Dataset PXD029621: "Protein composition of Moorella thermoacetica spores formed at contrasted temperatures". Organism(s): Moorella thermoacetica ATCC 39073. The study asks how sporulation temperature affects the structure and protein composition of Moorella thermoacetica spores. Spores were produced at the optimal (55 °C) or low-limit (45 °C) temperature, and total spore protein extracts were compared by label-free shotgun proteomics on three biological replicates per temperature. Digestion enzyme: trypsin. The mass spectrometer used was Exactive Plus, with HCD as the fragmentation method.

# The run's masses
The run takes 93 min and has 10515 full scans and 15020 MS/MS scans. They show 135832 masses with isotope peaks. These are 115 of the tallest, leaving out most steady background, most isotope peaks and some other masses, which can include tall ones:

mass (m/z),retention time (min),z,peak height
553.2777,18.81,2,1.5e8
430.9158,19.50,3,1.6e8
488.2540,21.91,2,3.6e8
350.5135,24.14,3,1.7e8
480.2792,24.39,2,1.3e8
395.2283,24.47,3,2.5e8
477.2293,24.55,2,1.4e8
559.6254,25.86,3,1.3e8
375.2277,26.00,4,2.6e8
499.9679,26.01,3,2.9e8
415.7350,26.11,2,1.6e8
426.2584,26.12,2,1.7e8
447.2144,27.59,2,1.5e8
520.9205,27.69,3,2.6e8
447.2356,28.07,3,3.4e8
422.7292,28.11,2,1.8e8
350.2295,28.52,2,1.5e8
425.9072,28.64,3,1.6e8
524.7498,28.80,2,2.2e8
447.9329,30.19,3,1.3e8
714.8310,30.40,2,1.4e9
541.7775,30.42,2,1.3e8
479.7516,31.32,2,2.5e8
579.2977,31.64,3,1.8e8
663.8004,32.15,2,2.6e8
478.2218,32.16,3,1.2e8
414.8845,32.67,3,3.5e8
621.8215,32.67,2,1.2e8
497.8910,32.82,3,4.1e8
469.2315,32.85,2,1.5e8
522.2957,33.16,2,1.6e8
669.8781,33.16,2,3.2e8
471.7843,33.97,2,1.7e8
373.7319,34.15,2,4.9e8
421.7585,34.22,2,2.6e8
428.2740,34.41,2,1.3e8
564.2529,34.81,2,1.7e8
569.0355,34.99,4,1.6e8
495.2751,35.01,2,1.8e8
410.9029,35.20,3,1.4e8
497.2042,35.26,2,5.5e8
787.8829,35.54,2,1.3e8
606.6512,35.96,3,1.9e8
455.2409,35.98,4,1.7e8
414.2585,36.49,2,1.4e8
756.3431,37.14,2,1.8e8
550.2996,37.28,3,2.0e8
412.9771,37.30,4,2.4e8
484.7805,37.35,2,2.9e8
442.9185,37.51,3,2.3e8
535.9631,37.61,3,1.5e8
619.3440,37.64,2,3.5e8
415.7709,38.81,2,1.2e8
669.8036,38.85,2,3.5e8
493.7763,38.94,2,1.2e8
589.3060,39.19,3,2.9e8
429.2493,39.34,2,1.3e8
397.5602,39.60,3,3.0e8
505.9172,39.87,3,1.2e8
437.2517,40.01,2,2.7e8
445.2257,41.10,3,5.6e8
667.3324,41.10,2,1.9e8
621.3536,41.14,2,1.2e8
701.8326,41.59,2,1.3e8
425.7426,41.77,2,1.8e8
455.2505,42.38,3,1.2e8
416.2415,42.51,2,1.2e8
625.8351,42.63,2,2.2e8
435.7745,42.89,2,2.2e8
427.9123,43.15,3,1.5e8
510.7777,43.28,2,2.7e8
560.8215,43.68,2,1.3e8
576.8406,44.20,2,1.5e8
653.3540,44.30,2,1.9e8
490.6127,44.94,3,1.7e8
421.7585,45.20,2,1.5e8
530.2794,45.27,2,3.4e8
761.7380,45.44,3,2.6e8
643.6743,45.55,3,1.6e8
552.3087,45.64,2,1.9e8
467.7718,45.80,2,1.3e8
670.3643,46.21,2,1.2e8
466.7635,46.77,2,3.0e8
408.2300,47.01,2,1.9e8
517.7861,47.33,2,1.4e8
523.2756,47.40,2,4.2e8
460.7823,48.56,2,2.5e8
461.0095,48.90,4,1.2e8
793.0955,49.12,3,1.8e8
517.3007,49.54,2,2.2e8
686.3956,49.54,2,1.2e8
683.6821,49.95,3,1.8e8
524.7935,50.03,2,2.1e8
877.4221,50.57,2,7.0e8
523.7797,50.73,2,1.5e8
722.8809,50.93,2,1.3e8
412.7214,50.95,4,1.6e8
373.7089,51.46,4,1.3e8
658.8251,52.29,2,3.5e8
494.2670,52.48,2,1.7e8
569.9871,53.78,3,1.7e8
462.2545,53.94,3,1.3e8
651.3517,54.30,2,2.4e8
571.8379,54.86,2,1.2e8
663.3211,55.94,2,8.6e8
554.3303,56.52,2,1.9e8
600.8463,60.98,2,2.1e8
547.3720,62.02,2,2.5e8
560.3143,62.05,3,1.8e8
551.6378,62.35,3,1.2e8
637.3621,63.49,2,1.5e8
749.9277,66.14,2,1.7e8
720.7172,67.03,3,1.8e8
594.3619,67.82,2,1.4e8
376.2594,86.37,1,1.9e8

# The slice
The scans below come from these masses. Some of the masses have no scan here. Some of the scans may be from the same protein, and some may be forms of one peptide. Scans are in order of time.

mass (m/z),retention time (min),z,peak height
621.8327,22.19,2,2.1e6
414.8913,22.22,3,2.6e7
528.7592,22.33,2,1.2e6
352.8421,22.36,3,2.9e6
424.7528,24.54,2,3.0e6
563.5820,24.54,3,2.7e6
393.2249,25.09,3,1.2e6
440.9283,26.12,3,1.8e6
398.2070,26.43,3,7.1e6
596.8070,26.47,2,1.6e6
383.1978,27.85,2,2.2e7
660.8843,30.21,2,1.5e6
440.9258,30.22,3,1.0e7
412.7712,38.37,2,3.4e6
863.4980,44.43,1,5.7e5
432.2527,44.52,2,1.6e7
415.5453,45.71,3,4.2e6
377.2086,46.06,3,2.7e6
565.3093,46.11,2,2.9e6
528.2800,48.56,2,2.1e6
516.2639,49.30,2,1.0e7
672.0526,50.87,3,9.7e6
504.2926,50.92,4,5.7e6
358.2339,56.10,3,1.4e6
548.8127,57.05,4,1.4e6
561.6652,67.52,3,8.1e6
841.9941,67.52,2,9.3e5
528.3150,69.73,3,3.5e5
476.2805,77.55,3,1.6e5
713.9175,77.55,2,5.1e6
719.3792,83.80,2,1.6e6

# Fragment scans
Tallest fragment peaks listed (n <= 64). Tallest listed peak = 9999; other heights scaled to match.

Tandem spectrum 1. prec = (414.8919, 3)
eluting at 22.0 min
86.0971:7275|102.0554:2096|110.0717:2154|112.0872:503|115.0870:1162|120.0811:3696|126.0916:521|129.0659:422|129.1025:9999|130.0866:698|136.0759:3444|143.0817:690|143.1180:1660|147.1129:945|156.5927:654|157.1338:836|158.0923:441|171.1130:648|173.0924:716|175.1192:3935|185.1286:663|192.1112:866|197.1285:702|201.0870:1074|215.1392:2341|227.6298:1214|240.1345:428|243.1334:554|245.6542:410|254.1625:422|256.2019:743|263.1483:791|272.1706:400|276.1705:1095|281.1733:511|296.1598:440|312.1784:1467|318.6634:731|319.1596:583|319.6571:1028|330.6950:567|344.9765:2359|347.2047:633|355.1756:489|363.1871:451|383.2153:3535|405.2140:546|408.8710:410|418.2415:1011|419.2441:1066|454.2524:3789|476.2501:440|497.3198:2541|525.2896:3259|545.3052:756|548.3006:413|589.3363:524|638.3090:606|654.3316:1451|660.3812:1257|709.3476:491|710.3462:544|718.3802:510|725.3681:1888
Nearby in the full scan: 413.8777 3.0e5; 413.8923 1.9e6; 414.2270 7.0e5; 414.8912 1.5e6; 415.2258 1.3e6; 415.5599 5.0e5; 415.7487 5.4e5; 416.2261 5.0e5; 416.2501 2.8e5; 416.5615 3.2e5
Fragment assignments: y1 +R (175.1192), y2 +H (312.1784), y2^2+ (156.5927), y3 +A (383.2153), y3^2+ (192.1112), y4 +A (454.2524), y4^2+ (227.6298), y5 +A (525.2896), y5^2+ (263.1483), y6 +E (654.3316), y7 +A (725.3681), y7^2+ (363.1871), y10^2+ +KEI (548.3006), b2 +FK (276.1705), b3 +E (405.2140), b5 +IA (589.3363), b6 +E (718.3802), y1-NH3 (158.0923), y6-H2O^2+ (318.6634), y6-NH3^2+ (319.1596), int AA-CO (115.0870), int AA (143.0817), int IA-CO (157.1338), int AE-CO (173.0924), int IA (185.1286), int AE (201.0870), int EI-CO (215.1392), int EI (243.1334), imm(L/I) (86.0971), imm(E) (102.0554), imm(H) (110.0717), imm(R-NH3) (112.0872), imm(F) (120.0811)
Candidate: FKEIAEAAAHR, 0.99
Source protein: Small ribosomal subunit protein uS4 (rpsD, Q2RFS5)

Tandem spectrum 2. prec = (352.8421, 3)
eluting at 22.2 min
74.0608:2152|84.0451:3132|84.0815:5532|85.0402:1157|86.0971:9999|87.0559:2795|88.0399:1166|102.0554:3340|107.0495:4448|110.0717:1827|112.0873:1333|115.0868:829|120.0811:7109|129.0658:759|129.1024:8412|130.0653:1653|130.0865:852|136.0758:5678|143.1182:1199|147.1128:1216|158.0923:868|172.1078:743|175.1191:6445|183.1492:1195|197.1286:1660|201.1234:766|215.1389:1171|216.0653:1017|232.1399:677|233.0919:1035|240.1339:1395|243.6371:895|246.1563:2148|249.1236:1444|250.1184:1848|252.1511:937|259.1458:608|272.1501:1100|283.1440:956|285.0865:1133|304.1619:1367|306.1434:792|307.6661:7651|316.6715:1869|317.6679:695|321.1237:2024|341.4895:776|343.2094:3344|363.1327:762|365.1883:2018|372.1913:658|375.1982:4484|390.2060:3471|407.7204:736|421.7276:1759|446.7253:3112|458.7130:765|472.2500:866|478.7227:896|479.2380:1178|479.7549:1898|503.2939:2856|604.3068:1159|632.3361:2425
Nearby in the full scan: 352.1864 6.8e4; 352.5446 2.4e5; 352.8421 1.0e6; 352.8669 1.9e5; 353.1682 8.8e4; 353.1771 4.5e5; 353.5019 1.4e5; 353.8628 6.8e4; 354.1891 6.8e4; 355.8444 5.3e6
Fragment assignments: y1 +R (175.1191), y2 +E (304.1619), y3 +A (375.1982), y4 +K (503.2939), y4^2+ (252.1511), y5 +E (632.3361), y5^2+ (316.6715), y6^2+ +F (390.2060), y1-NH3 (158.0923), y4-NH3^2+ (243.6371), y5-H2O^2+ (307.6661), a1 (87.0559), a2 (250.1184), imm(E-H2O) (84.0451), imm(K-NH3) (84.0815), imm(E) (102.0554), imm(R-NH3) (112.0873), imm(F) (120.0811), imm(Y) (136.0758)
Candidate: NYFEKAER, 0.99
Source protein: Small ribosomal subunit protein uS4 (rpsD, Q2RFS5)

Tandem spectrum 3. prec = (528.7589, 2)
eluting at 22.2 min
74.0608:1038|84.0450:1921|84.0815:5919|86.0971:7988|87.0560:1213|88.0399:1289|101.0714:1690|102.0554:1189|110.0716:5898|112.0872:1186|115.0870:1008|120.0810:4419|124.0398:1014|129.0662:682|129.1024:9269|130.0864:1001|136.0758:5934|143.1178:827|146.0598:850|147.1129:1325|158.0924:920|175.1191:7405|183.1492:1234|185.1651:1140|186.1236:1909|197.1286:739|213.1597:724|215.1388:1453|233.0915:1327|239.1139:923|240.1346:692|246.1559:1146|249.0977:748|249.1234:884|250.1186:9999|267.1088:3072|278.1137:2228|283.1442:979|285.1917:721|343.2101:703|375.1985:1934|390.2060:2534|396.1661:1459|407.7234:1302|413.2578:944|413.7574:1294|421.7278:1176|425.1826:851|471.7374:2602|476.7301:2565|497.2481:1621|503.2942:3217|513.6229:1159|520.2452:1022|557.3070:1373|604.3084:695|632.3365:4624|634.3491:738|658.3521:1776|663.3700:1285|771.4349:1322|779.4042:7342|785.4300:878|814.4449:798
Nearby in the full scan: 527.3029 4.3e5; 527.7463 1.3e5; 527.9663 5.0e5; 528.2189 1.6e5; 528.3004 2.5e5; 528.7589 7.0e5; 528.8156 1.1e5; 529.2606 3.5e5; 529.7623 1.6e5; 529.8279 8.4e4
The same neutral mass as scan 2, at another charge and at about the same time. The peaks in common include scan 2's y1, y3, y4, y5 and y6^2+.
Fragment assignments: y1 +R (175.1191), y3 +AE (375.1985), y4 +K (503.2942), y5 +E (632.3365), y6 +F (779.4042), y6^2+ (390.2060), y7^2+ +Y (471.7374), b2 +NY (278.1137), b3 +F (425.1826), y1-NH3 (158.0924), a1 (87.0560), a2 (250.1186), parent-NH3^2+ (520.2452), imm(E-H2O) (84.0450), imm(K-NH3) (84.0815), imm(E) (102.0554), imm(R-NH3) (112.0872), imm(F) (120.0810), imm(Y) (136.0758)
Candidate: NYFEKAER, 0.99
Source protein: Small ribosomal subunit protein uS4 (rpsD, Q2RFS5)

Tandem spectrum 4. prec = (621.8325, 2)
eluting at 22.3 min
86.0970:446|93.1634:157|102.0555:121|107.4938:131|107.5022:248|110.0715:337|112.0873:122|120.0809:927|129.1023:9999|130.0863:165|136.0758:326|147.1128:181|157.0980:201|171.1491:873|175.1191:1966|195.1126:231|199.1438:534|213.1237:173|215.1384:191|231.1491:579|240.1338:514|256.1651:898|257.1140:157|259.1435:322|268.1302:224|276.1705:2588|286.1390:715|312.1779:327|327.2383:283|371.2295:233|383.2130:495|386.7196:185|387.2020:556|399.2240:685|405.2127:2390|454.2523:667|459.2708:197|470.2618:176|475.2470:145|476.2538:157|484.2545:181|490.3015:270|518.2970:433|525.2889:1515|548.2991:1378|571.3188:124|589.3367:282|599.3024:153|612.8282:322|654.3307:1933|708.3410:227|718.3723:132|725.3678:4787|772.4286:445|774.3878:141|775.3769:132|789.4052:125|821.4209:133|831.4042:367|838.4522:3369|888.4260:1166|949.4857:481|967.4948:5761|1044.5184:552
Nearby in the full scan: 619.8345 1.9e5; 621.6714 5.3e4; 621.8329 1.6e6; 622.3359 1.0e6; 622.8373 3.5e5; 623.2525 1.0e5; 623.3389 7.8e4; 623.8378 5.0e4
Same neutral mass as scan 1, at another charge and at about the same time. Shared peaks include that scan's y1, y2, y3, y4, y5, y6, y7 and y10^2+.
Fragment assignments: y1 +R (175.1191), y2 +H (312.1779), y3 +A (383.2130), y4 +A (454.2523), y5 +A (525.2889), y6 +E (654.3307), y7 +A (725.3678), y8 +I (838.4522), y9 +E (967.4948), y9^2+ (484.2545), y10^2+ +K (548.2991), b2 +FK (276.1705), b3 +E (405.2127), b4 +I (518.2970), b5 +A (589.3367), b6 +E (718.3723), y7-NH3 (708.3410), y8-NH3 (821.4209), y9-H2O (949.4857), y9-H2O^2+ (475.2470), b2-NH3 (259.1435), b3-H2O (387.2020), b5-H2O (571.3188), a4 (490.3015), parent-H2O^2+ (612.8282), int KEI (371.2295), imm(L/I) (86.0970), imm(E) (102.0555), imm(H) (110.0715), imm(R-NH3) (112.0873), imm(F) (120.0809)
Candidate: FKEIAEAAAHR, 0.99
Source protein: Small ribosomal subunit protein uS4 (rpsD, Q2RFS5)

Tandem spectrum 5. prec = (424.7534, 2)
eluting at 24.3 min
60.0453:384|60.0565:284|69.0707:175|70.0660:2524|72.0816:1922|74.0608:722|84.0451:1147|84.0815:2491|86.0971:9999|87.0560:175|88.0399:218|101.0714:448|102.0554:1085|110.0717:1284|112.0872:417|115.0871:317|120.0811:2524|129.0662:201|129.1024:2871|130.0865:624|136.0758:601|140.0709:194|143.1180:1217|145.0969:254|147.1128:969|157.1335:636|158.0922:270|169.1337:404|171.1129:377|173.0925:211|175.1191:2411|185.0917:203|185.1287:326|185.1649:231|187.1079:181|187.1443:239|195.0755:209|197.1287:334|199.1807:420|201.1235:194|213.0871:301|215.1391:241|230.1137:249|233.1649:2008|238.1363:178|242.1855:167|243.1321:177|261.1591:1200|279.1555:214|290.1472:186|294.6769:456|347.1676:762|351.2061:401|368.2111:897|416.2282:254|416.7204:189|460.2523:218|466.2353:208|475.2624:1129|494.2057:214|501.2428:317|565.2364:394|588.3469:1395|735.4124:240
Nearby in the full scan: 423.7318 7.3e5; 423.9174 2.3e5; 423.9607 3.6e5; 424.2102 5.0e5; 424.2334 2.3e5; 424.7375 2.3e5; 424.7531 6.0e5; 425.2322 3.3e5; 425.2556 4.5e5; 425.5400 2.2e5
Fragment assignments: y1 +R (175.1191), y2 +D (290.1472), y3 +G (347.1676), y4 +K (475.2624), y4^2+ (238.1363), y5 +L (588.3469), y5^2+ (294.6769), y6 +F (735.4124), y6^2+ (368.2111), b2 +LF (261.1591), y1-NH3 (158.0922), a2 (233.1649), int LK (242.1855), imm(K-NH3) (84.0815), imm(L/I) (86.0971), imm(D) (88.0399), imm(R-NH3) (112.0872), imm(F) (120.0811)
Candidate: LFLKGDR, 0.99
Source protein: Small ribosomal subunit protein uS4 (rpsD, Q2RFS5)

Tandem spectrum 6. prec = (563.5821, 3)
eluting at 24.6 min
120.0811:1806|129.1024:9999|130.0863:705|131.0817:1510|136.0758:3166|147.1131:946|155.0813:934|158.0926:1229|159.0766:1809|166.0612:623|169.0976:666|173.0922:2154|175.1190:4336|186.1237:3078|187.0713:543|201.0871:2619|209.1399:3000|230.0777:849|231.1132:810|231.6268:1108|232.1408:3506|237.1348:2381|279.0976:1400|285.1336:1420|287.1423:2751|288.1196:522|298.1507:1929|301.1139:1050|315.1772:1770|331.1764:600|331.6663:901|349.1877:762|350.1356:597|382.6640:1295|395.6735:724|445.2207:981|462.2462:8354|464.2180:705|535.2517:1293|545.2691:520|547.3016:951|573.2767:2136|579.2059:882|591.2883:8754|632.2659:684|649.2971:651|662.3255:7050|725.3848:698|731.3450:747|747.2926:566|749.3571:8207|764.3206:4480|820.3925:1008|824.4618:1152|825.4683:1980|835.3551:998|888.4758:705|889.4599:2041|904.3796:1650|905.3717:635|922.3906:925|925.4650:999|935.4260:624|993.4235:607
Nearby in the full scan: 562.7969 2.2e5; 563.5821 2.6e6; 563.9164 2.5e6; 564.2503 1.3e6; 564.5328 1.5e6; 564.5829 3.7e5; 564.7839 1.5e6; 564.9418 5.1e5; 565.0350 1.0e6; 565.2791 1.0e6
Fragment assignments: no ion series assigned
Candidate: no reliable match

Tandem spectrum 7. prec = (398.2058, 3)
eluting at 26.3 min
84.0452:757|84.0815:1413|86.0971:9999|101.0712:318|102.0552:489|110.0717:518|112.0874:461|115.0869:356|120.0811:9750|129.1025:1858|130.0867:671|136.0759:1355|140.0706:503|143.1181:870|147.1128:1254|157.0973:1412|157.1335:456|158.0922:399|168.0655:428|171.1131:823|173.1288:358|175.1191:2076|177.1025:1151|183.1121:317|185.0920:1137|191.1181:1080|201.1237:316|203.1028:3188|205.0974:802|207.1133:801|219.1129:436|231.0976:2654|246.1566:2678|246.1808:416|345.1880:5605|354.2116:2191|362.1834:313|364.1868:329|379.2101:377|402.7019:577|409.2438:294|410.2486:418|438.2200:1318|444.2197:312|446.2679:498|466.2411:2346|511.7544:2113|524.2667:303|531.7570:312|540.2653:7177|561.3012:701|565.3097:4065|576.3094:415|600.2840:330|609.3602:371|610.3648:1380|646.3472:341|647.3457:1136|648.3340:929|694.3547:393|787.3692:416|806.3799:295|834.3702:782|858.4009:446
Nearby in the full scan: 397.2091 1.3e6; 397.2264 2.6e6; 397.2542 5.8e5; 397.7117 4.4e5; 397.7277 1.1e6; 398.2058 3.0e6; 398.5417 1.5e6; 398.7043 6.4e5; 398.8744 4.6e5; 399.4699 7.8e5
Fragment assignments: y1 +R (175.1191), y2 +A (246.1566), y6^2+ (345.1880), y7^2+ +D (402.7019), y8^2+ +A (438.2200), y9^2+ +F (511.7544), y10^2+ +G (540.2653), b2 +LG (171.1131), y1-NH3 (158.0922), y7-NH3 (787.3692), y8-NH3 (858.4009), y10-NH3^2+ (531.7570), a2 (143.1181), int GF-CO (177.1025), int FA-CO (191.1181), int GF (205.0974), int FA (219.1129), int SRAE (444.2197), imm(E-H2O) (84.0452), imm(L/I) (86.0971), imm(E) (102.0552), imm(R-NH3) (112.0874), imm(F) (120.0811)
Candidate: LGFADSRAEAR, 0.99
Source protein: Small ribosomal subunit protein uS4 (rpsD, Q2RFS5)

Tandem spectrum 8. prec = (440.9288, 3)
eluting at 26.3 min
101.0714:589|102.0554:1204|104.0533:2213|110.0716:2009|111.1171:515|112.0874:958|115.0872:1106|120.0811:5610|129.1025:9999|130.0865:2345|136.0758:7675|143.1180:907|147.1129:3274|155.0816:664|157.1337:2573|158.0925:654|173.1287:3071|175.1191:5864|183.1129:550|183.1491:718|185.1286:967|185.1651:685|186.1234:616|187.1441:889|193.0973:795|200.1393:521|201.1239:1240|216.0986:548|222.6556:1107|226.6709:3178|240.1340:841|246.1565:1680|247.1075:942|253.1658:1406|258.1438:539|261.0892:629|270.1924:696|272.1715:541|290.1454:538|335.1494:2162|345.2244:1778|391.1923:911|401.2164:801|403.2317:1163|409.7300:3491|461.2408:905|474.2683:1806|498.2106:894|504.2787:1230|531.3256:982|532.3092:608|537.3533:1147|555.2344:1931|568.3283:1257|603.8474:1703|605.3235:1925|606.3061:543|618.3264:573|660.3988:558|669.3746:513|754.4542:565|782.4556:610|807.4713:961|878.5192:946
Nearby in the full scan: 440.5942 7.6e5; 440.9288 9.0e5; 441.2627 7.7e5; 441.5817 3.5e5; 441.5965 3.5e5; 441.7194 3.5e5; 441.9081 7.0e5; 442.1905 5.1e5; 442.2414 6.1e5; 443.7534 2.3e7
Fragment assignments: y1 +K (147.1129), y5 (532.3092), y6 +K (660.3988), y7 +F (807.4713), y8 +A (878.5192), y11^2+ +GSL (568.3283), y12^2+ +A (603.8474), b2 +IA (185.1286), y1-H2O (129.1025), y1-NH3 (130.0865), y5-NH3^2+ (258.1438), a2 (157.1337), int AGS (216.0986), imm(F) (120.0811)
Candidate: IAGSLAFKDAAKK via the M+1 peak, 0.90

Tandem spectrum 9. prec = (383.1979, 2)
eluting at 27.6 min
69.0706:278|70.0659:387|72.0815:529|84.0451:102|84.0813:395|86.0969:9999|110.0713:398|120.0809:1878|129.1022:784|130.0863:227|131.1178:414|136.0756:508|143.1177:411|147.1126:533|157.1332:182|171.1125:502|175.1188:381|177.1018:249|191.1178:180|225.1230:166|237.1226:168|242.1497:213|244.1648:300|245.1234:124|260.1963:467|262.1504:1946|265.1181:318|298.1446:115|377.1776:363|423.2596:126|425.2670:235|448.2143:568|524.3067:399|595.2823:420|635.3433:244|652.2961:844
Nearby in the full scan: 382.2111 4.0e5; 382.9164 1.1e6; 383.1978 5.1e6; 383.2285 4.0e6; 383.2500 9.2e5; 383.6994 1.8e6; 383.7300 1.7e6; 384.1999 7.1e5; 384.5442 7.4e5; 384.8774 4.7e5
Relative to scan 7, the neutral mass is about 427.21 Da lighter. Shared peaks include scan 7's b2 and y1. Shifted by that mass, divided by the ion's charge: scan 7's y9^2+ to 298.1446 (y5^2+ here).
Fragment assignments: y1 +R (175.1188), y2 +S (262.1504), y3 +D (377.1776), y4 +A (448.2143), y5 +F (595.2823), y5^2+ (298.1446), b2 +LG (171.1125), y2-NH3 (245.1234), a2 (143.1177), imm(L/I) (86.0969), imm(F) (120.0809)
Candidate: LGFADSR, 0.99
Source protein: Small ribosomal subunit protein uS4 (rpsD, Q2RFS5)

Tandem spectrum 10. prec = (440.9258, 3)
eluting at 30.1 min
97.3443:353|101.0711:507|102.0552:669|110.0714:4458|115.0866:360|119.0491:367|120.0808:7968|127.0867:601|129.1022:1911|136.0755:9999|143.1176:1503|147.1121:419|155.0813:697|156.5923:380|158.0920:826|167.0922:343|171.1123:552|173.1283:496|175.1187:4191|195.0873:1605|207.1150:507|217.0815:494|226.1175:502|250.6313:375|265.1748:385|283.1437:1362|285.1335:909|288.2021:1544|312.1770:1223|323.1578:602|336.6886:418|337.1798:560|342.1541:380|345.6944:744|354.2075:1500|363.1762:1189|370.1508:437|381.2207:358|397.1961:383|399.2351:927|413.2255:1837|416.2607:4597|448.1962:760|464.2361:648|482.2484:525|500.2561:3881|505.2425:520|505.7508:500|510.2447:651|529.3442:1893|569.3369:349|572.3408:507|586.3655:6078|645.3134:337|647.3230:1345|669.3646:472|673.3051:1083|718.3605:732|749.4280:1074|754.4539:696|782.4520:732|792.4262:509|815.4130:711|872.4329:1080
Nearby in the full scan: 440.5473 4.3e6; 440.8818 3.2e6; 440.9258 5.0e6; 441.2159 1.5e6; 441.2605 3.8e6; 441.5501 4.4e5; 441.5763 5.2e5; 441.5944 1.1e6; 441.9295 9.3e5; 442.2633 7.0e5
Fragment assignments: y1 +R (175.1187), y2 +L (288.2021), y3 +Q (416.2607), y4 +L (529.3442), y4^2+ (265.1748), y5 +G (586.3655), y6 +Y (749.4280), b2^2+ +KK (129.1022), b5 +VSE (572.3408), b7 +YG (792.4262), y1-NH3 (158.0920), y3-NH3 (399.2351), y5-NH3 (569.3369), int GL-CO (143.1176), int GL (171.1123), int SE (217.0815), imm(Q) (101.0711), imm(E) (102.0552), imm(Y) (136.0755)
Candidate: KKVSEYGLQLR, 0.99
Source protein: Small ribosomal subunit protein uS4 (rpsD, Q2RFS5)
Further peaks fit a co-eluting peptide: YFHGPAFSTHR, charge 3, m/z 440.55; its peaks: y2 (312.1770), y3 (413.2255), b3 (448.1962), y4 (500.2561), y5 (647.3230), b6 (673.3051), y6 (718.3605), y7 (815.4130), y8 (872.4329)

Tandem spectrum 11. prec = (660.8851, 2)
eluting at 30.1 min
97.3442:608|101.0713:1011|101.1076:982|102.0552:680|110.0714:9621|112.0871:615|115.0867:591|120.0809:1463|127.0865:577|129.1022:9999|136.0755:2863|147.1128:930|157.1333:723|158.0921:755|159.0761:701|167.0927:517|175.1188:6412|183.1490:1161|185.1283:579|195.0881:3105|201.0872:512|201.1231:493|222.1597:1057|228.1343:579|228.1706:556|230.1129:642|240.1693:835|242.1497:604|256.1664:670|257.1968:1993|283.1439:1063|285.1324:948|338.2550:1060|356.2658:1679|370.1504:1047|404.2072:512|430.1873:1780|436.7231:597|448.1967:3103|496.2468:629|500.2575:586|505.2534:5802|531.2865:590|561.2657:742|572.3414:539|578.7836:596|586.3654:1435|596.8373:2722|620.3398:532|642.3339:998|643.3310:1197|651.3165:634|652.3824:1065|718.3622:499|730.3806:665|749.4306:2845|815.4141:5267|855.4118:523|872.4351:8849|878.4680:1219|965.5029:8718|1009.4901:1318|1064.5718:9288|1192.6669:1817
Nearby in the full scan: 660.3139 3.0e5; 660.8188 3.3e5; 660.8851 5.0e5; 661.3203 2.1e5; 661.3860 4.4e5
Same neutral mass as scan 10, in a different charge state and at about the same time. Shared peaks include scan 10's b5, y1, y5 and y6.
Fragment assignments: y1 +R (175.1188), y5 (586.3654), y6 +Y (749.4306), y7 +E (878.4680), y8 +S (965.5029), y9 +V (1064.5718), y10 +K (1192.6669), y10^2+ (596.8373), b2 +KK (257.1968), b3 +V (356.2658), b5 +SE (572.3414), y1-NH3 (158.0921), b2-NH3 (240.1693), b3-H2O (338.2550), a1 (101.1076), imm(Q) (101.0713), imm(E) (102.0552), imm(R-NH3) (112.0871), imm(Y) (136.0755)
Candidate: KKVSEYGLQLR, 0.99
Source protein: Small ribosomal subunit protein uS4 (rpsD, Q2RFS5)
Further peaks fit a co-eluting peptide: YFHGPAFSTHR, charge 2, m/z 660.32; its peaks: b3 (448.1967), y4 (500.2575), y6 (718.3622), y7 (815.4141), y8 (872.4351), y9 (1009.4901)

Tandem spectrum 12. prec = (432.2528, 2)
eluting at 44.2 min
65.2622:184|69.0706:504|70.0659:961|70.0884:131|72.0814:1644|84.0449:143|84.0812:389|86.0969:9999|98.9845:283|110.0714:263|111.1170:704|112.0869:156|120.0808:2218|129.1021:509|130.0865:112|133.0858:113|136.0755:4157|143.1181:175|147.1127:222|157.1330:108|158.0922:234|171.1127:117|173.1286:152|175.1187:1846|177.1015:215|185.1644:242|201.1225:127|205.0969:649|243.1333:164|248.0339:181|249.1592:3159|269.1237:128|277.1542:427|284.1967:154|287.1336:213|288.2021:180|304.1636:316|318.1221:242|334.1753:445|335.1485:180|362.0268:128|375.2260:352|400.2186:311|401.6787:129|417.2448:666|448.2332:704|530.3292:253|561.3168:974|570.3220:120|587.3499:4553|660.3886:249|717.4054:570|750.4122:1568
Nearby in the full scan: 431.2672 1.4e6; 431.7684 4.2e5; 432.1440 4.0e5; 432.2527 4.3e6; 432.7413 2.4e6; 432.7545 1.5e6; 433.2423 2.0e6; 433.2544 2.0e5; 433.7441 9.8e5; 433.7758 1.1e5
Fragment assignments: y1 +R (175.1187), y2 +E (304.1636), y3 +L (417.2448), y4 +I (530.3292), y5 +G (587.3499), y6 +Y (750.4122), b2 +IY (277.1542), b3 +G (334.1753), y1-NH3 (158.0922), y2-NH3 (287.1336), y3-NH3 (400.2186), y5-NH3 (570.3220), a2 (249.1592), int GI-CO (143.1181), int GI (171.1127), int LE (243.1333), int GIL (284.1967), imm(E-H2O) (84.0449), imm(L/I) (86.0969), imm(R-NH3) (112.0869), imm(Y) (136.0755)
Candidate: IYGILER, 0.99
Source protein: Small ribosomal subunit protein uS4 (rpsD, Q2RFS5)

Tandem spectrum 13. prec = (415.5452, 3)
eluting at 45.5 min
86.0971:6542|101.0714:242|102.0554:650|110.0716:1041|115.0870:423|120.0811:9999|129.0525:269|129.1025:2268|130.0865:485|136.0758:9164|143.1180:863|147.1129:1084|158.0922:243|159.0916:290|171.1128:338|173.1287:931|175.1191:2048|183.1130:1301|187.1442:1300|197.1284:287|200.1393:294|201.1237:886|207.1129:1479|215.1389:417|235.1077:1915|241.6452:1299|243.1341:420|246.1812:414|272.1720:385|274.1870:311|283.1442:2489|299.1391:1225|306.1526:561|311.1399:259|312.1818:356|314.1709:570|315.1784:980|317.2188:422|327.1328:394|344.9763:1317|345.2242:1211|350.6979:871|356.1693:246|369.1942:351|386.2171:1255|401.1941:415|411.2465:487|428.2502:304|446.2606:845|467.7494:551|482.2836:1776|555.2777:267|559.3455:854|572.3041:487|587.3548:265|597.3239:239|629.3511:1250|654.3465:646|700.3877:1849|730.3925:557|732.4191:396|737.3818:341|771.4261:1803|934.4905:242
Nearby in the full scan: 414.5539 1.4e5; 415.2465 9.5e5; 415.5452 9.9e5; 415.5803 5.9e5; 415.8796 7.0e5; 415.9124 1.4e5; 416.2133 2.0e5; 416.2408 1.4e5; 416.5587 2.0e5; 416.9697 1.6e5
Fragment assignments: y1 +R (175.1191), y2 +V (274.1870), y3 +A (345.2242), y4 +H (482.2836), y4^2+ (241.6452), y5 +F (629.3511), y5^2+ (315.1784), y6 +A (700.3877), y6^2+ (350.6979), y7 +A (771.4261), y7^2+ (386.2171), y8 +Y (934.4905), y8^2+ (467.7494), b2 +FY (311.1399), y1-NH3 (158.0922), a2 (283.1442), int AV-CO (143.1180), int AV (171.1128), int YA-CO (207.1129), int YA (235.1077), int YY-CO (299.1391), int YY (327.1328), int AFH (356.1693), imm(H) (110.0716), imm(F) (120.0811), imm(Y) (136.0758)
Candidate: FYYAAFHAVR, 0.99
Source protein: HEPN domain-containing protein (Moth_1564, Q2RI66)
Further peaks fit a co-eluting peptide: SKVQEIIEAVK, charge 3, m/z 415.25; its peaks: y1 (147.1129), y2 (246.1812), y3 (317.2188), y4 (446.2606), y5 (559.3455), b5 (572.3041)

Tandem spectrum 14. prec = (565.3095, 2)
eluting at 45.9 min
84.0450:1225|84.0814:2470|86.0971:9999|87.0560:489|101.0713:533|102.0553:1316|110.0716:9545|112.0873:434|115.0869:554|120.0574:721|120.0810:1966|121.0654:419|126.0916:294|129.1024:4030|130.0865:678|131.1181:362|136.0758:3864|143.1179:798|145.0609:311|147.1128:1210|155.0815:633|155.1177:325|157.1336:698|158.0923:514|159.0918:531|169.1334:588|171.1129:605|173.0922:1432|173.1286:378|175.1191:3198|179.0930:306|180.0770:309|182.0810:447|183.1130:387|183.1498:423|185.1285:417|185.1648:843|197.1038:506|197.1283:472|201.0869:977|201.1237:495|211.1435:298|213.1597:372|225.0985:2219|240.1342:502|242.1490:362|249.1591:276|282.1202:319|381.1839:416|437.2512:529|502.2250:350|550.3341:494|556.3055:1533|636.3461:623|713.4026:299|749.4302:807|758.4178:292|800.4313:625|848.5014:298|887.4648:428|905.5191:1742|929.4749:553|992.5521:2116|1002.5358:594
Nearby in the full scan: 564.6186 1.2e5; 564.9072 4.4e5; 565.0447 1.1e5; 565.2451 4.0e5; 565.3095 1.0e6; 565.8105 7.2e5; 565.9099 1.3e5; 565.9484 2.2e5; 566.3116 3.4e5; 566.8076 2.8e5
Fragment assignments: y1 +R (175.1191), y5 (636.3461), y6 +I (749.4302), y7 +V (848.5014), y8 +G (905.5191), y9 +S (992.5521), b2 +HS (225.0985), b3 +G (282.1202), b4 +V (381.1839), y1-NH3 (158.0923), a2 (197.1038), parent-H2O^2+ (556.3055), int SG (145.0609), int IS-CO (173.1286), int IS-H2O (183.1130), int VI-CO (185.1648), int IS (201.1237), int VI (213.1597), imm(L/I) (86.0971), imm(N) (87.0560), imm(H) (110.0716), imm(R-NH3) (112.0873), imm(F) (120.0810)
Candidate: HSGVISLFNR, 0.99
Source protein: HEPN domain-containing protein (Moth_1564, Q2RI66)

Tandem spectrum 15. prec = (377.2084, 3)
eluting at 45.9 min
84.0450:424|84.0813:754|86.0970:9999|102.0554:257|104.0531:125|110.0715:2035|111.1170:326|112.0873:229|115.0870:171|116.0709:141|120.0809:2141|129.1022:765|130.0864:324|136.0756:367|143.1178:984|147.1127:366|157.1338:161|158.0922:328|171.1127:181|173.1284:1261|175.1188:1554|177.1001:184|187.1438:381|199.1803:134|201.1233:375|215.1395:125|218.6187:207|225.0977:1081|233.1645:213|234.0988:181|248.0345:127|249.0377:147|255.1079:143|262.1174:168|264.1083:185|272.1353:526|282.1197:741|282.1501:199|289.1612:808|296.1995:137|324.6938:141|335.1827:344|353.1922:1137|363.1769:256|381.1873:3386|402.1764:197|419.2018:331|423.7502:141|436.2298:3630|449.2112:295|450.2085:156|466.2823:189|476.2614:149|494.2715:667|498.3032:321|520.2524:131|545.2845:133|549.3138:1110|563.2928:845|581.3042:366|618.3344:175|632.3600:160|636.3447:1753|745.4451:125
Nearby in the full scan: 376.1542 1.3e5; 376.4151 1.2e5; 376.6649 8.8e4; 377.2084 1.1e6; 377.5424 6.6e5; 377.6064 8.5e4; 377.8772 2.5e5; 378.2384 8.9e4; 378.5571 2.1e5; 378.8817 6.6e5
Same neutral mass as scan 14, in a different charge state and at about the same time. The peaks in common include that scan's b2, b3, b4, y1 and y5.
Fragment assignments: y1 +R (175.1188), y2 +N (289.1612), y3 +F (436.2298), y3^2+ (218.6187), y4 +L (549.3138), y5 +S (636.3447), b2 +HS (225.0977), b3 +G (282.1197), b4 +V (381.1873), b5 +I (494.2715), b6 +S (581.3042), y1-NH3 (158.0922), y2-NH3 (272.1353), y3-NH3 (419.2018), y5-H2O (618.3344), b3-H2O (264.1083), b4-H2O (363.1769), b5-H2O (476.2614), b6-H2O (563.2928), b6-H2O^2+ (282.1501), a4 (353.1922), int IS-CO (173.1284), int IS (201.1233), int FN (262.1174), imm(L/I) (86.0970), imm(H) (110.0715), imm(R-NH3) (112.0873), imm(F) (120.0809)
Candidate: HSGVISLFNR, 0.99
Source protein: HEPN domain-containing protein (Moth_1564, Q2RI66)

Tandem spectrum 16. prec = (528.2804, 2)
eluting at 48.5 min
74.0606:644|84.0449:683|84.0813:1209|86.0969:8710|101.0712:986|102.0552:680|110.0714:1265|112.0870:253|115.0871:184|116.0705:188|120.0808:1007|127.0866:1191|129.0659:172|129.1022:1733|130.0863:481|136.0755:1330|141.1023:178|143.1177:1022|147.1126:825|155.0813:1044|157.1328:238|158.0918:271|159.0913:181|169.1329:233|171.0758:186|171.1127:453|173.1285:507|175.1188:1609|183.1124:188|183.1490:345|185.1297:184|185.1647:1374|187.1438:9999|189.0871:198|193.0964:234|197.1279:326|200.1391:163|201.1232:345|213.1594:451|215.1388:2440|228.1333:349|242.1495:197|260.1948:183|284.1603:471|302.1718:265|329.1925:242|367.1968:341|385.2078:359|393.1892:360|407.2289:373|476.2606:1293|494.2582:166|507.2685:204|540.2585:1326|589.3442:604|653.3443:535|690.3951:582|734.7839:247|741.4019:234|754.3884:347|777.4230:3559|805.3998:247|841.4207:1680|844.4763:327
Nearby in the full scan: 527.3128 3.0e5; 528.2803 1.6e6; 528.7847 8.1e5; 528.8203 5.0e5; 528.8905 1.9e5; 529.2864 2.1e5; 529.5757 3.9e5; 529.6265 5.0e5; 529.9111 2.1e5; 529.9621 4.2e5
Fragment assignments: y1 +R (175.1188), y3 +AM[Oxidation] (393.1892), y4 +F (540.2585), y5 +I (653.3443), y6 +T (754.3884), y7 +S (841.4207), b2 +TL (215.1388), b3 +S (302.1718), y1-NH3 (158.0918), y3-CH4SO (329.1925), y4-CH4SO (476.2606), y5-CH4SO (589.3442), y6-CH4SO (690.3951), y7-CH4SO (777.4230), b2-H2O (197.1279), b3-H2O (284.1603), b4-H2O (385.2078), a1 (74.0606), a2 (187.1438), int ST-H2O (171.0758), int LS-CO (173.1285), int LS-H2O (183.1124), int ST (189.0871), int LS (201.1232), imm(L/I) (86.0969), imm(R-NH3) (112.0870), imm(F) (120.0808)
Candidate: TLSTIFAM[Oxidation]R, 0.99
Source protein: HEPN domain-containing protein (Moth_1564, Q2RI66)

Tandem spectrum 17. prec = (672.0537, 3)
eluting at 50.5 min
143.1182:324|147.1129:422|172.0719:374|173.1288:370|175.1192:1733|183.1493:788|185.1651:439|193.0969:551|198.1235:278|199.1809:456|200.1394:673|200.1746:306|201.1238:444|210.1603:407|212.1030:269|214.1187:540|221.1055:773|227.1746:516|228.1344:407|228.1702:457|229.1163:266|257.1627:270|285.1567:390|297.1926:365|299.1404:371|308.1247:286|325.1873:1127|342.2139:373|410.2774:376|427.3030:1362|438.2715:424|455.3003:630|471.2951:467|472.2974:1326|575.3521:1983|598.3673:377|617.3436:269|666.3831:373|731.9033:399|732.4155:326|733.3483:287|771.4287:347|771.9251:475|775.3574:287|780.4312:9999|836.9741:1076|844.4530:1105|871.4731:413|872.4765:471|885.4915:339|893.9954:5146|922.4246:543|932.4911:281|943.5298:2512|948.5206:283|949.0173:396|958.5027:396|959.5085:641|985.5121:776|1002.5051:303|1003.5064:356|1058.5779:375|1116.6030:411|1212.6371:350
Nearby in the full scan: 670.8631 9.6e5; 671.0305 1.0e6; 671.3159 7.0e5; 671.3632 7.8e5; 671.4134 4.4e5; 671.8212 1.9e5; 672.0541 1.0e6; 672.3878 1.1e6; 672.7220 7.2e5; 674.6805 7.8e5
Fragment assignments: y1 +R (175.1192), y5 (575.3521), y8 +PGD (844.4530), y13^2+ (731.9033), y14^2+ +P (780.4312), y15^2+ +I (836.9741), y16^2+ +N (893.9954), y17^2+ +V (943.5298), b2 +KV (228.1702), b3 +N (342.2139), b4 +I (455.3003), y2-NH3 (257.1627), y14-H2O^2+ (771.4287), y14-NH3^2+ (771.9251), b2-H2O (210.1603), b3-NH3 (325.1873), b4-NH3 (438.2715), a2 (200.1746), a4 (427.3030), parent-NH3^3+ (666.3831), int IS-CO (173.1288), int NI-CO (200.1394), int IS (201.1238), int VN (214.1187), int NI (228.1344)
Candidate: KVNIPSYLVRPGDTISVR, 0.90
Source protein: Small ribosomal subunit protein uS4 (rpsD, Q2RFS5)

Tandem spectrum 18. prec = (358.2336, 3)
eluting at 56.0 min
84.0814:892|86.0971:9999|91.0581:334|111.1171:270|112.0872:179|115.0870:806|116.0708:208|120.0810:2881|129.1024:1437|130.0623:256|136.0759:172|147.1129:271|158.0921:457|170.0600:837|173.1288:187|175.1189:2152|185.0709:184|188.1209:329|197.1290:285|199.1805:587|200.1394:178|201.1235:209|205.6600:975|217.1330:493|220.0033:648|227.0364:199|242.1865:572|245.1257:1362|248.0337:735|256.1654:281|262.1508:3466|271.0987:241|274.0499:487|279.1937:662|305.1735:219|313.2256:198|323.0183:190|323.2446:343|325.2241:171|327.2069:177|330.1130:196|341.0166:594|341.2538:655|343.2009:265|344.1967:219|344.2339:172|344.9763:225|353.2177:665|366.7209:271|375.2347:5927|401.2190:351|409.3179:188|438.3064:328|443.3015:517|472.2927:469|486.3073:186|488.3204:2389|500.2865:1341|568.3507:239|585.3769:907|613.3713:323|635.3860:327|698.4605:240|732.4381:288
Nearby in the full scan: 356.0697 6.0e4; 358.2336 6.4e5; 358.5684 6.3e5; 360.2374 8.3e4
Fragment assignments: y1 +R (175.1189), y2 +S (262.1508), y3 +I (375.2347), y3^2+ (188.1209), y4 +L (488.3204), y5 +F (635.3860), y6 +P (732.4381), y6^2+ (366.7209), b2 +LK (242.1865), b3 +V (341.2538), b4 +P (438.3064), b5 +F (585.3769), b6 +L (698.4605), y1-NH3 (158.0921), y2-NH3 (245.1257), b3-H2O (323.2446), b5-NH3 (568.3507), int IS-CO (173.1288), int VP (197.1290), int IS (201.1235), int KVP (325.2241), int VPF (344.1967), int KVPF (472.2927), imm(K-NH3) (84.0814), imm(L/I) (86.0971), imm(R-NH3) (112.0872), imm(F) (120.0810)
Candidate: LKVPFLISR, 0.99
Source protein: Sulfur carrier protein FdhD (fdhD, Q2RGH5)

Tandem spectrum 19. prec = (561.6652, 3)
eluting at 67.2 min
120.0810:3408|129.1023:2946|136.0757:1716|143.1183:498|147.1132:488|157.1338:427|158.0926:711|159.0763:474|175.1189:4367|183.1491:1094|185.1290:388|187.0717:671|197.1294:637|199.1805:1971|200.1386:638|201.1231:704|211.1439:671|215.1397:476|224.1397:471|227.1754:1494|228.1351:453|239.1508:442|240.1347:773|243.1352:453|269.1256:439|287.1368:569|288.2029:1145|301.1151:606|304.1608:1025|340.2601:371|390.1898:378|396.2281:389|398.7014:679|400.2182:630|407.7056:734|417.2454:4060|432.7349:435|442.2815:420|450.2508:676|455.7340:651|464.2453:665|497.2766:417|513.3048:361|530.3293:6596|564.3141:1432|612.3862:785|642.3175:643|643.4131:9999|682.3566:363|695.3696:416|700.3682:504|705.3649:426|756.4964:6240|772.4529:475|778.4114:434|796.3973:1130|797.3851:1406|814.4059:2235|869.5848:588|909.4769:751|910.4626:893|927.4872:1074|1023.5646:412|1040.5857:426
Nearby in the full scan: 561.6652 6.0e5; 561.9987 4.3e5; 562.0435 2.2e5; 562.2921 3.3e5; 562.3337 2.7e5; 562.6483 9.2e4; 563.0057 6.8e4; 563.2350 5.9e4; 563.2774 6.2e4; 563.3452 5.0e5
Fragment assignments: y1 +R (175.1189), y2 +E (304.1608), y3 +L (417.2454), y4 +L (530.3293), y5 +I (643.4131), y6 +L (756.4964), y7 +L (869.5848), b7 (700.3682), b8 +N (814.4059), b8^2+ (407.7056), b9 +L (927.4872), b9^2+ (464.2453), y1-NH3 (158.0926), y2-NH3 (287.1368), y3-NH3 (400.2182), y4-NH3 (513.3048), b2-H2O (239.1508), b2-NH3 (240.1347), b2-H2O^2+ (120.0810), b4-NH3 (396.2281), b5-NH3 (497.2766), b7-H2O (682.3566), b8-H2O (796.3973), b8-NH3 (797.3851), b8-H2O^2+ (398.7014), b9-H2O (909.4769), b9-NH3 (910.4626), b9-NH3^2+ (455.7340), int TG (159.0763), int GE (187.0717), int LL-CO (199.1805), int NL-CO (200.1386), int VT (201.1231), int LE-CO (215.1397), int LL (227.1754), int NL (228.1351), int LE (243.1352), int GEN (301.1151), int LLI (340.2601)
Candidate: QKGVTGENLLILLER, 0.99
Source protein: Small ribosomal subunit protein uS4 (rpsD, Q2RFS5)

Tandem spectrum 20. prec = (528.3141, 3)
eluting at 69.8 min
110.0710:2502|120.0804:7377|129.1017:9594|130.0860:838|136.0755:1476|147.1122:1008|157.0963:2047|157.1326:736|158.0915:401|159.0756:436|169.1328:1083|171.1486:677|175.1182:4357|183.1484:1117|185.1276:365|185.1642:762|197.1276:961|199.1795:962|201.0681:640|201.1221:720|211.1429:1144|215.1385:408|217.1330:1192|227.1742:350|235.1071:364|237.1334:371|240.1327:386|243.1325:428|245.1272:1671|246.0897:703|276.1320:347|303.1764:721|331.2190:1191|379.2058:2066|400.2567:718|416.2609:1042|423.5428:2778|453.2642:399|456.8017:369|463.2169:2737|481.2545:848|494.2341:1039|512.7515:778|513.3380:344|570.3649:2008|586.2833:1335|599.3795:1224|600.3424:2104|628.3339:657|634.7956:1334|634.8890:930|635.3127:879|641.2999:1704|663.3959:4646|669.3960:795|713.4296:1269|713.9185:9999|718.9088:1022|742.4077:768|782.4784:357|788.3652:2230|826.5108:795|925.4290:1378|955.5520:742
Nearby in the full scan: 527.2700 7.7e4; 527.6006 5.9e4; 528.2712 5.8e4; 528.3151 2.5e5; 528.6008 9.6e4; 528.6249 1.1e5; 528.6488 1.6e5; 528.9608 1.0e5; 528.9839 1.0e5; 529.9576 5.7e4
Fragment assignments: y1 +R (175.1182), y2 +R (331.2190), y6^2+ (400.2567), y7^2+ +L (456.8017), y8^2+ +L (513.3380), y9^2+ +N (570.3649), y10^2+ +E (634.8890), y11^2+ +G (663.3959), y12^2+ +T (713.9185), b2 +GV (157.0963), y1-NH3 (158.0915), y5-NH3 (669.3960), y6-NH3 (782.4784), b3-H2O (240.1327), a2 (129.1017)
Candidate: GVTGENLLILLERR, 0.99
Source protein: Small ribosomal subunit protein uS4 (rpsD, Q2RFS5)

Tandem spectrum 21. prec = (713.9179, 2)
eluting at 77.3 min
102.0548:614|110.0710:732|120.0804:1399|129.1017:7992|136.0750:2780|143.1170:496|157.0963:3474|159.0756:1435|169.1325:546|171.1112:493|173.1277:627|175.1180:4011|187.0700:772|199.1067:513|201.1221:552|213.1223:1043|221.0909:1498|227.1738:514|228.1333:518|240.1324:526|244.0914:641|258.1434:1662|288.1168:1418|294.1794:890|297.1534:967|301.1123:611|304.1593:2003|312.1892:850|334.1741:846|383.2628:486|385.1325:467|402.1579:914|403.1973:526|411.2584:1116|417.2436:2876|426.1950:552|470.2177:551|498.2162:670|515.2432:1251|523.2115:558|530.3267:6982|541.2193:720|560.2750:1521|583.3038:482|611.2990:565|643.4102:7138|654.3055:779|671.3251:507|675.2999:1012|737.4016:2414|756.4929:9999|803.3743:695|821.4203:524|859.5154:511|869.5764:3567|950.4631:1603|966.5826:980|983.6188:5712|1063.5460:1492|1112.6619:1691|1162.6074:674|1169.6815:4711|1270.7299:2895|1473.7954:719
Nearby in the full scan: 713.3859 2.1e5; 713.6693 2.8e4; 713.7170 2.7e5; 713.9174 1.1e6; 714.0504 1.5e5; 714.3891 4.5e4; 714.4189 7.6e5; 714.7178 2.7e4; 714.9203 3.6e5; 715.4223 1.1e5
Relative to scan 19, the neutral mass is about 256.15 Da lighter. The peaks in common include scan 19's y1, y2, y3, y4, y5, y6 and y7.
Fragment assignments: y1 +R (175.1180), y2 +E (304.1593), y3 +L (417.2436), y4 +L (530.3267), y5 +I (643.4102), y6 +L (756.4929), y7 +L (869.5764), y8 +N (983.6188), y9 +E (1112.6619), y10 +G (1169.6815), y11 +T (1270.7299), b2 +GV (157.0963), b3 +T (258.1434), b3-H2O (240.1324), b4-H2O (297.1534), b5-H2O (426.1950), b6-NH3 (541.2193), b7-NH3 (654.3055), a2 (129.1017), int TG (159.0756), int VT-CO (173.1277), int GE (187.0700), int VT (201.1221), int LL (227.1738), int NL (228.1333), int EN (244.0914), int TGE (288.1168), int GEN (301.1123), int TGEN (402.1579), imm(E) (102.0548)
Candidate: GVTGENLLILLER, 0.99
Source protein: Small ribosomal subunit protein uS4 (rpsD, Q2RFS5)
Further peaks fit a co-eluting peptide: YGIMSIPTLVIFKDGAEAGR, charge 3, m/z 713.38; its peaks: b2 (221.0909), b3 (334.1741), y6 (560.2750), y7 (675.2999), y9 (950.4631), y10 (1063.5460), y11 (1162.6074), y14 (1473.7954)

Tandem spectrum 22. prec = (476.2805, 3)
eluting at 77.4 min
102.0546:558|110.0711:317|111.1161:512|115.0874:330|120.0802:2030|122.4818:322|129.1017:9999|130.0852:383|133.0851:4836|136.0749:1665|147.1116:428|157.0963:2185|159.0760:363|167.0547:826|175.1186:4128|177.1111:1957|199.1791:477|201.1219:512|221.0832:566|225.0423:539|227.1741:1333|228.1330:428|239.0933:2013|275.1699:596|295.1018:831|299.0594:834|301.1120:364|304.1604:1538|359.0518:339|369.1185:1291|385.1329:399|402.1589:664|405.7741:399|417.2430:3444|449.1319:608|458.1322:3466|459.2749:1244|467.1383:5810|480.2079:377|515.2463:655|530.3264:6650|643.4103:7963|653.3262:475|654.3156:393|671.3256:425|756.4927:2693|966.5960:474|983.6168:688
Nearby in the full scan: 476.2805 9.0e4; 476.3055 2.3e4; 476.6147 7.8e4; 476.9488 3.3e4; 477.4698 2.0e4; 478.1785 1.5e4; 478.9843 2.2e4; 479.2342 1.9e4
Same neutral mass as scan 21, in a different charge state and at about the same time. The peaks in common include that scan's b2, y1, y2, y3, y4, y5, y6 and y8.
Fragment assignments: y1 +R (175.1186), y2 +E (304.1604), y3 +L (417.2430), y4 +L (530.3264), y5 +I (643.4103), y6 +L (756.4927), y8 +NL (983.6168), b2 +GV (157.0963), b7 (671.3256), y8-NH3 (966.5960), b7-H2O (653.3262), a2 (129.1017), int TG (159.0760), int LL-CO (199.1791), int VT (201.1219), int LL (227.1741), int NL (228.1330), int GEN (301.1120), int TGEN (402.1589), imm(E) (102.0546)
Candidate: GVTGENLLILLER, 0.99
Source protein: Small ribosomal subunit protein uS4 (rpsD, Q2RFS5)

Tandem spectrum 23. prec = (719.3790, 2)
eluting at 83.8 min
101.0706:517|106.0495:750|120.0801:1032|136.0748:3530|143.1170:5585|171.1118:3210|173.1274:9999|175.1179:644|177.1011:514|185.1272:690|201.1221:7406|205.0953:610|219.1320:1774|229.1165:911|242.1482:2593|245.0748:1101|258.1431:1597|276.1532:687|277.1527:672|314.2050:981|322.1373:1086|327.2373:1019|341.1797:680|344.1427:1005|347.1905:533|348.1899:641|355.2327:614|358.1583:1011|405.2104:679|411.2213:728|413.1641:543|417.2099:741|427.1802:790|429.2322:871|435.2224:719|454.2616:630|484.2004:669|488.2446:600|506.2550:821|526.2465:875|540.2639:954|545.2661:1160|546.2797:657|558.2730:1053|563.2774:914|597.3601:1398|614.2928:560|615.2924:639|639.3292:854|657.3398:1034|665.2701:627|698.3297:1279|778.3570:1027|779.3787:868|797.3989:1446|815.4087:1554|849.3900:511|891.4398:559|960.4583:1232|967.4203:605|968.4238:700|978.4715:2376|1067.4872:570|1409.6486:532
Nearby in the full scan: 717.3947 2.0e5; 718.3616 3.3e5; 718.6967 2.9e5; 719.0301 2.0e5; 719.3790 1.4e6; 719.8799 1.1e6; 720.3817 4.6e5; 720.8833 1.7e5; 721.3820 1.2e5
Fragment assignments: y1 +S (106.0495), y2 +I (219.1320), y3 +G (276.1532), y4 +A (347.1905), b2 +SL (201.1221), b3 +I (314.2050), b4 +D (429.2322), b5 +E (558.2730), b6 +V (657.3398), b8 +SA (815.4087), b9 +Y (978.4715), y3-H2O (258.1431), b4-H2O (411.2213), b5-H2O (540.2639), b6-H2O (639.3292), b8-H2O (797.3989), b9-H2O (960.4583), a2 (173.1274), int GI-CO (143.1170), int GI (171.1118), int LA (185.1272), int ID (229.1165), int LAG (242.1482), int DE (245.0748), int YL (277.1527), int SAY (322.1373), int DEV (344.1427), int AYL (348.1899), int LAGI (355.2327), int IDE (358.1583), int YLAG (405.2104), int SAYL (435.2224), imm(Y) (136.0748)
Candidate: SLIDEVSAYLAGIS, 0.99
Source protein: HEPN domain-containing protein (Moth_1564, Q2RI66)

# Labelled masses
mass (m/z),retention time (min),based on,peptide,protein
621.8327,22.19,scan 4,FKEIAEAAAHR,rpsD
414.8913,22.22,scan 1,FKEIAEAAAHR,rpsD
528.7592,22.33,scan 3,NYFEKAER,rpsD
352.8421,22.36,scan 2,NYFEKAER,rpsD
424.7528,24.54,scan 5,LFLKGDR,rpsD
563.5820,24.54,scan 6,unknown,-
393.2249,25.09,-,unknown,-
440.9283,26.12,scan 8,IAGSLAFKDAAKK via the M+1 peak,-
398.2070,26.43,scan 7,LGFADSRAEAR,rpsD
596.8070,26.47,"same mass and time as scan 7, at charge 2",LGFADSRAEAR,rpsD
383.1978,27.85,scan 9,LGFADSR,rpsD
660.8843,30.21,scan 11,KKVSEYGLQLR,rpsD
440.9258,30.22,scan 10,KKVSEYGLQLR,rpsD
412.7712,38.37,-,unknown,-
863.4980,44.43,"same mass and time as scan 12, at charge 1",IYGILER,rpsD
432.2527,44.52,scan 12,IYGILER,rpsD
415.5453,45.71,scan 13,FYYAAFHAVR,HEPN domain-containing protein (Q2RI66)
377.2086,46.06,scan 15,HSGVISLFNR,HEPN domain-containing protein (Q2RI66)
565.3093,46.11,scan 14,HSGVISLFNR,HEPN domain-containing protein (Q2RI66)
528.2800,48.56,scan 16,TLSTIFAM[Oxidation]R,HEPN domain-containing protein (Q2RI66)
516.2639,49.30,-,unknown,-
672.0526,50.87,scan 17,KVNIPSYLVRPGDTISVR,rpsD
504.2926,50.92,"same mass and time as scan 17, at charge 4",KVNIPSYLVRPGDTISVR,rpsD
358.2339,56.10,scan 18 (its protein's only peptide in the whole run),LKVPFLISR,fdhD (rests on one peptide)
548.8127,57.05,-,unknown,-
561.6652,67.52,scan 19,QKGVTGENLLILLER,rpsD
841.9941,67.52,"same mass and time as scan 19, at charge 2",QKGVTGENLLILLER,rpsD
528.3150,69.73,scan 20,GVTGENLLILLERR,rpsD
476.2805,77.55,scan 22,GVTGENLLILLER,rpsD
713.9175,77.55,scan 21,GVTGENLLILLER,rpsD
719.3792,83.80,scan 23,SLIDEVSAYLAGIS,HEPN domain-containing protein (Q2RI66)

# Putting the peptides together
- Scans 1, 2, 3, 4, 5, 7, 9, 10, 11, 12, 17, 19, 20, 21 and 22: 11 peptides of Small ribosomal subunit protein uS4 (rpsD, Q2RFS5). These scans cover residues 19-25, 48-58, 66-72, 76-99, 107-117, 131-148 and 157-167 of its 208 residues.
- Scans 13, 14, 15, 16 and 23: 4 peptides of HEPN domain-containing protein (Moth_1564, Q2RI66). These scans cover residues 36-45, 58-67, 82-90 and 115-128 of its 128 residues.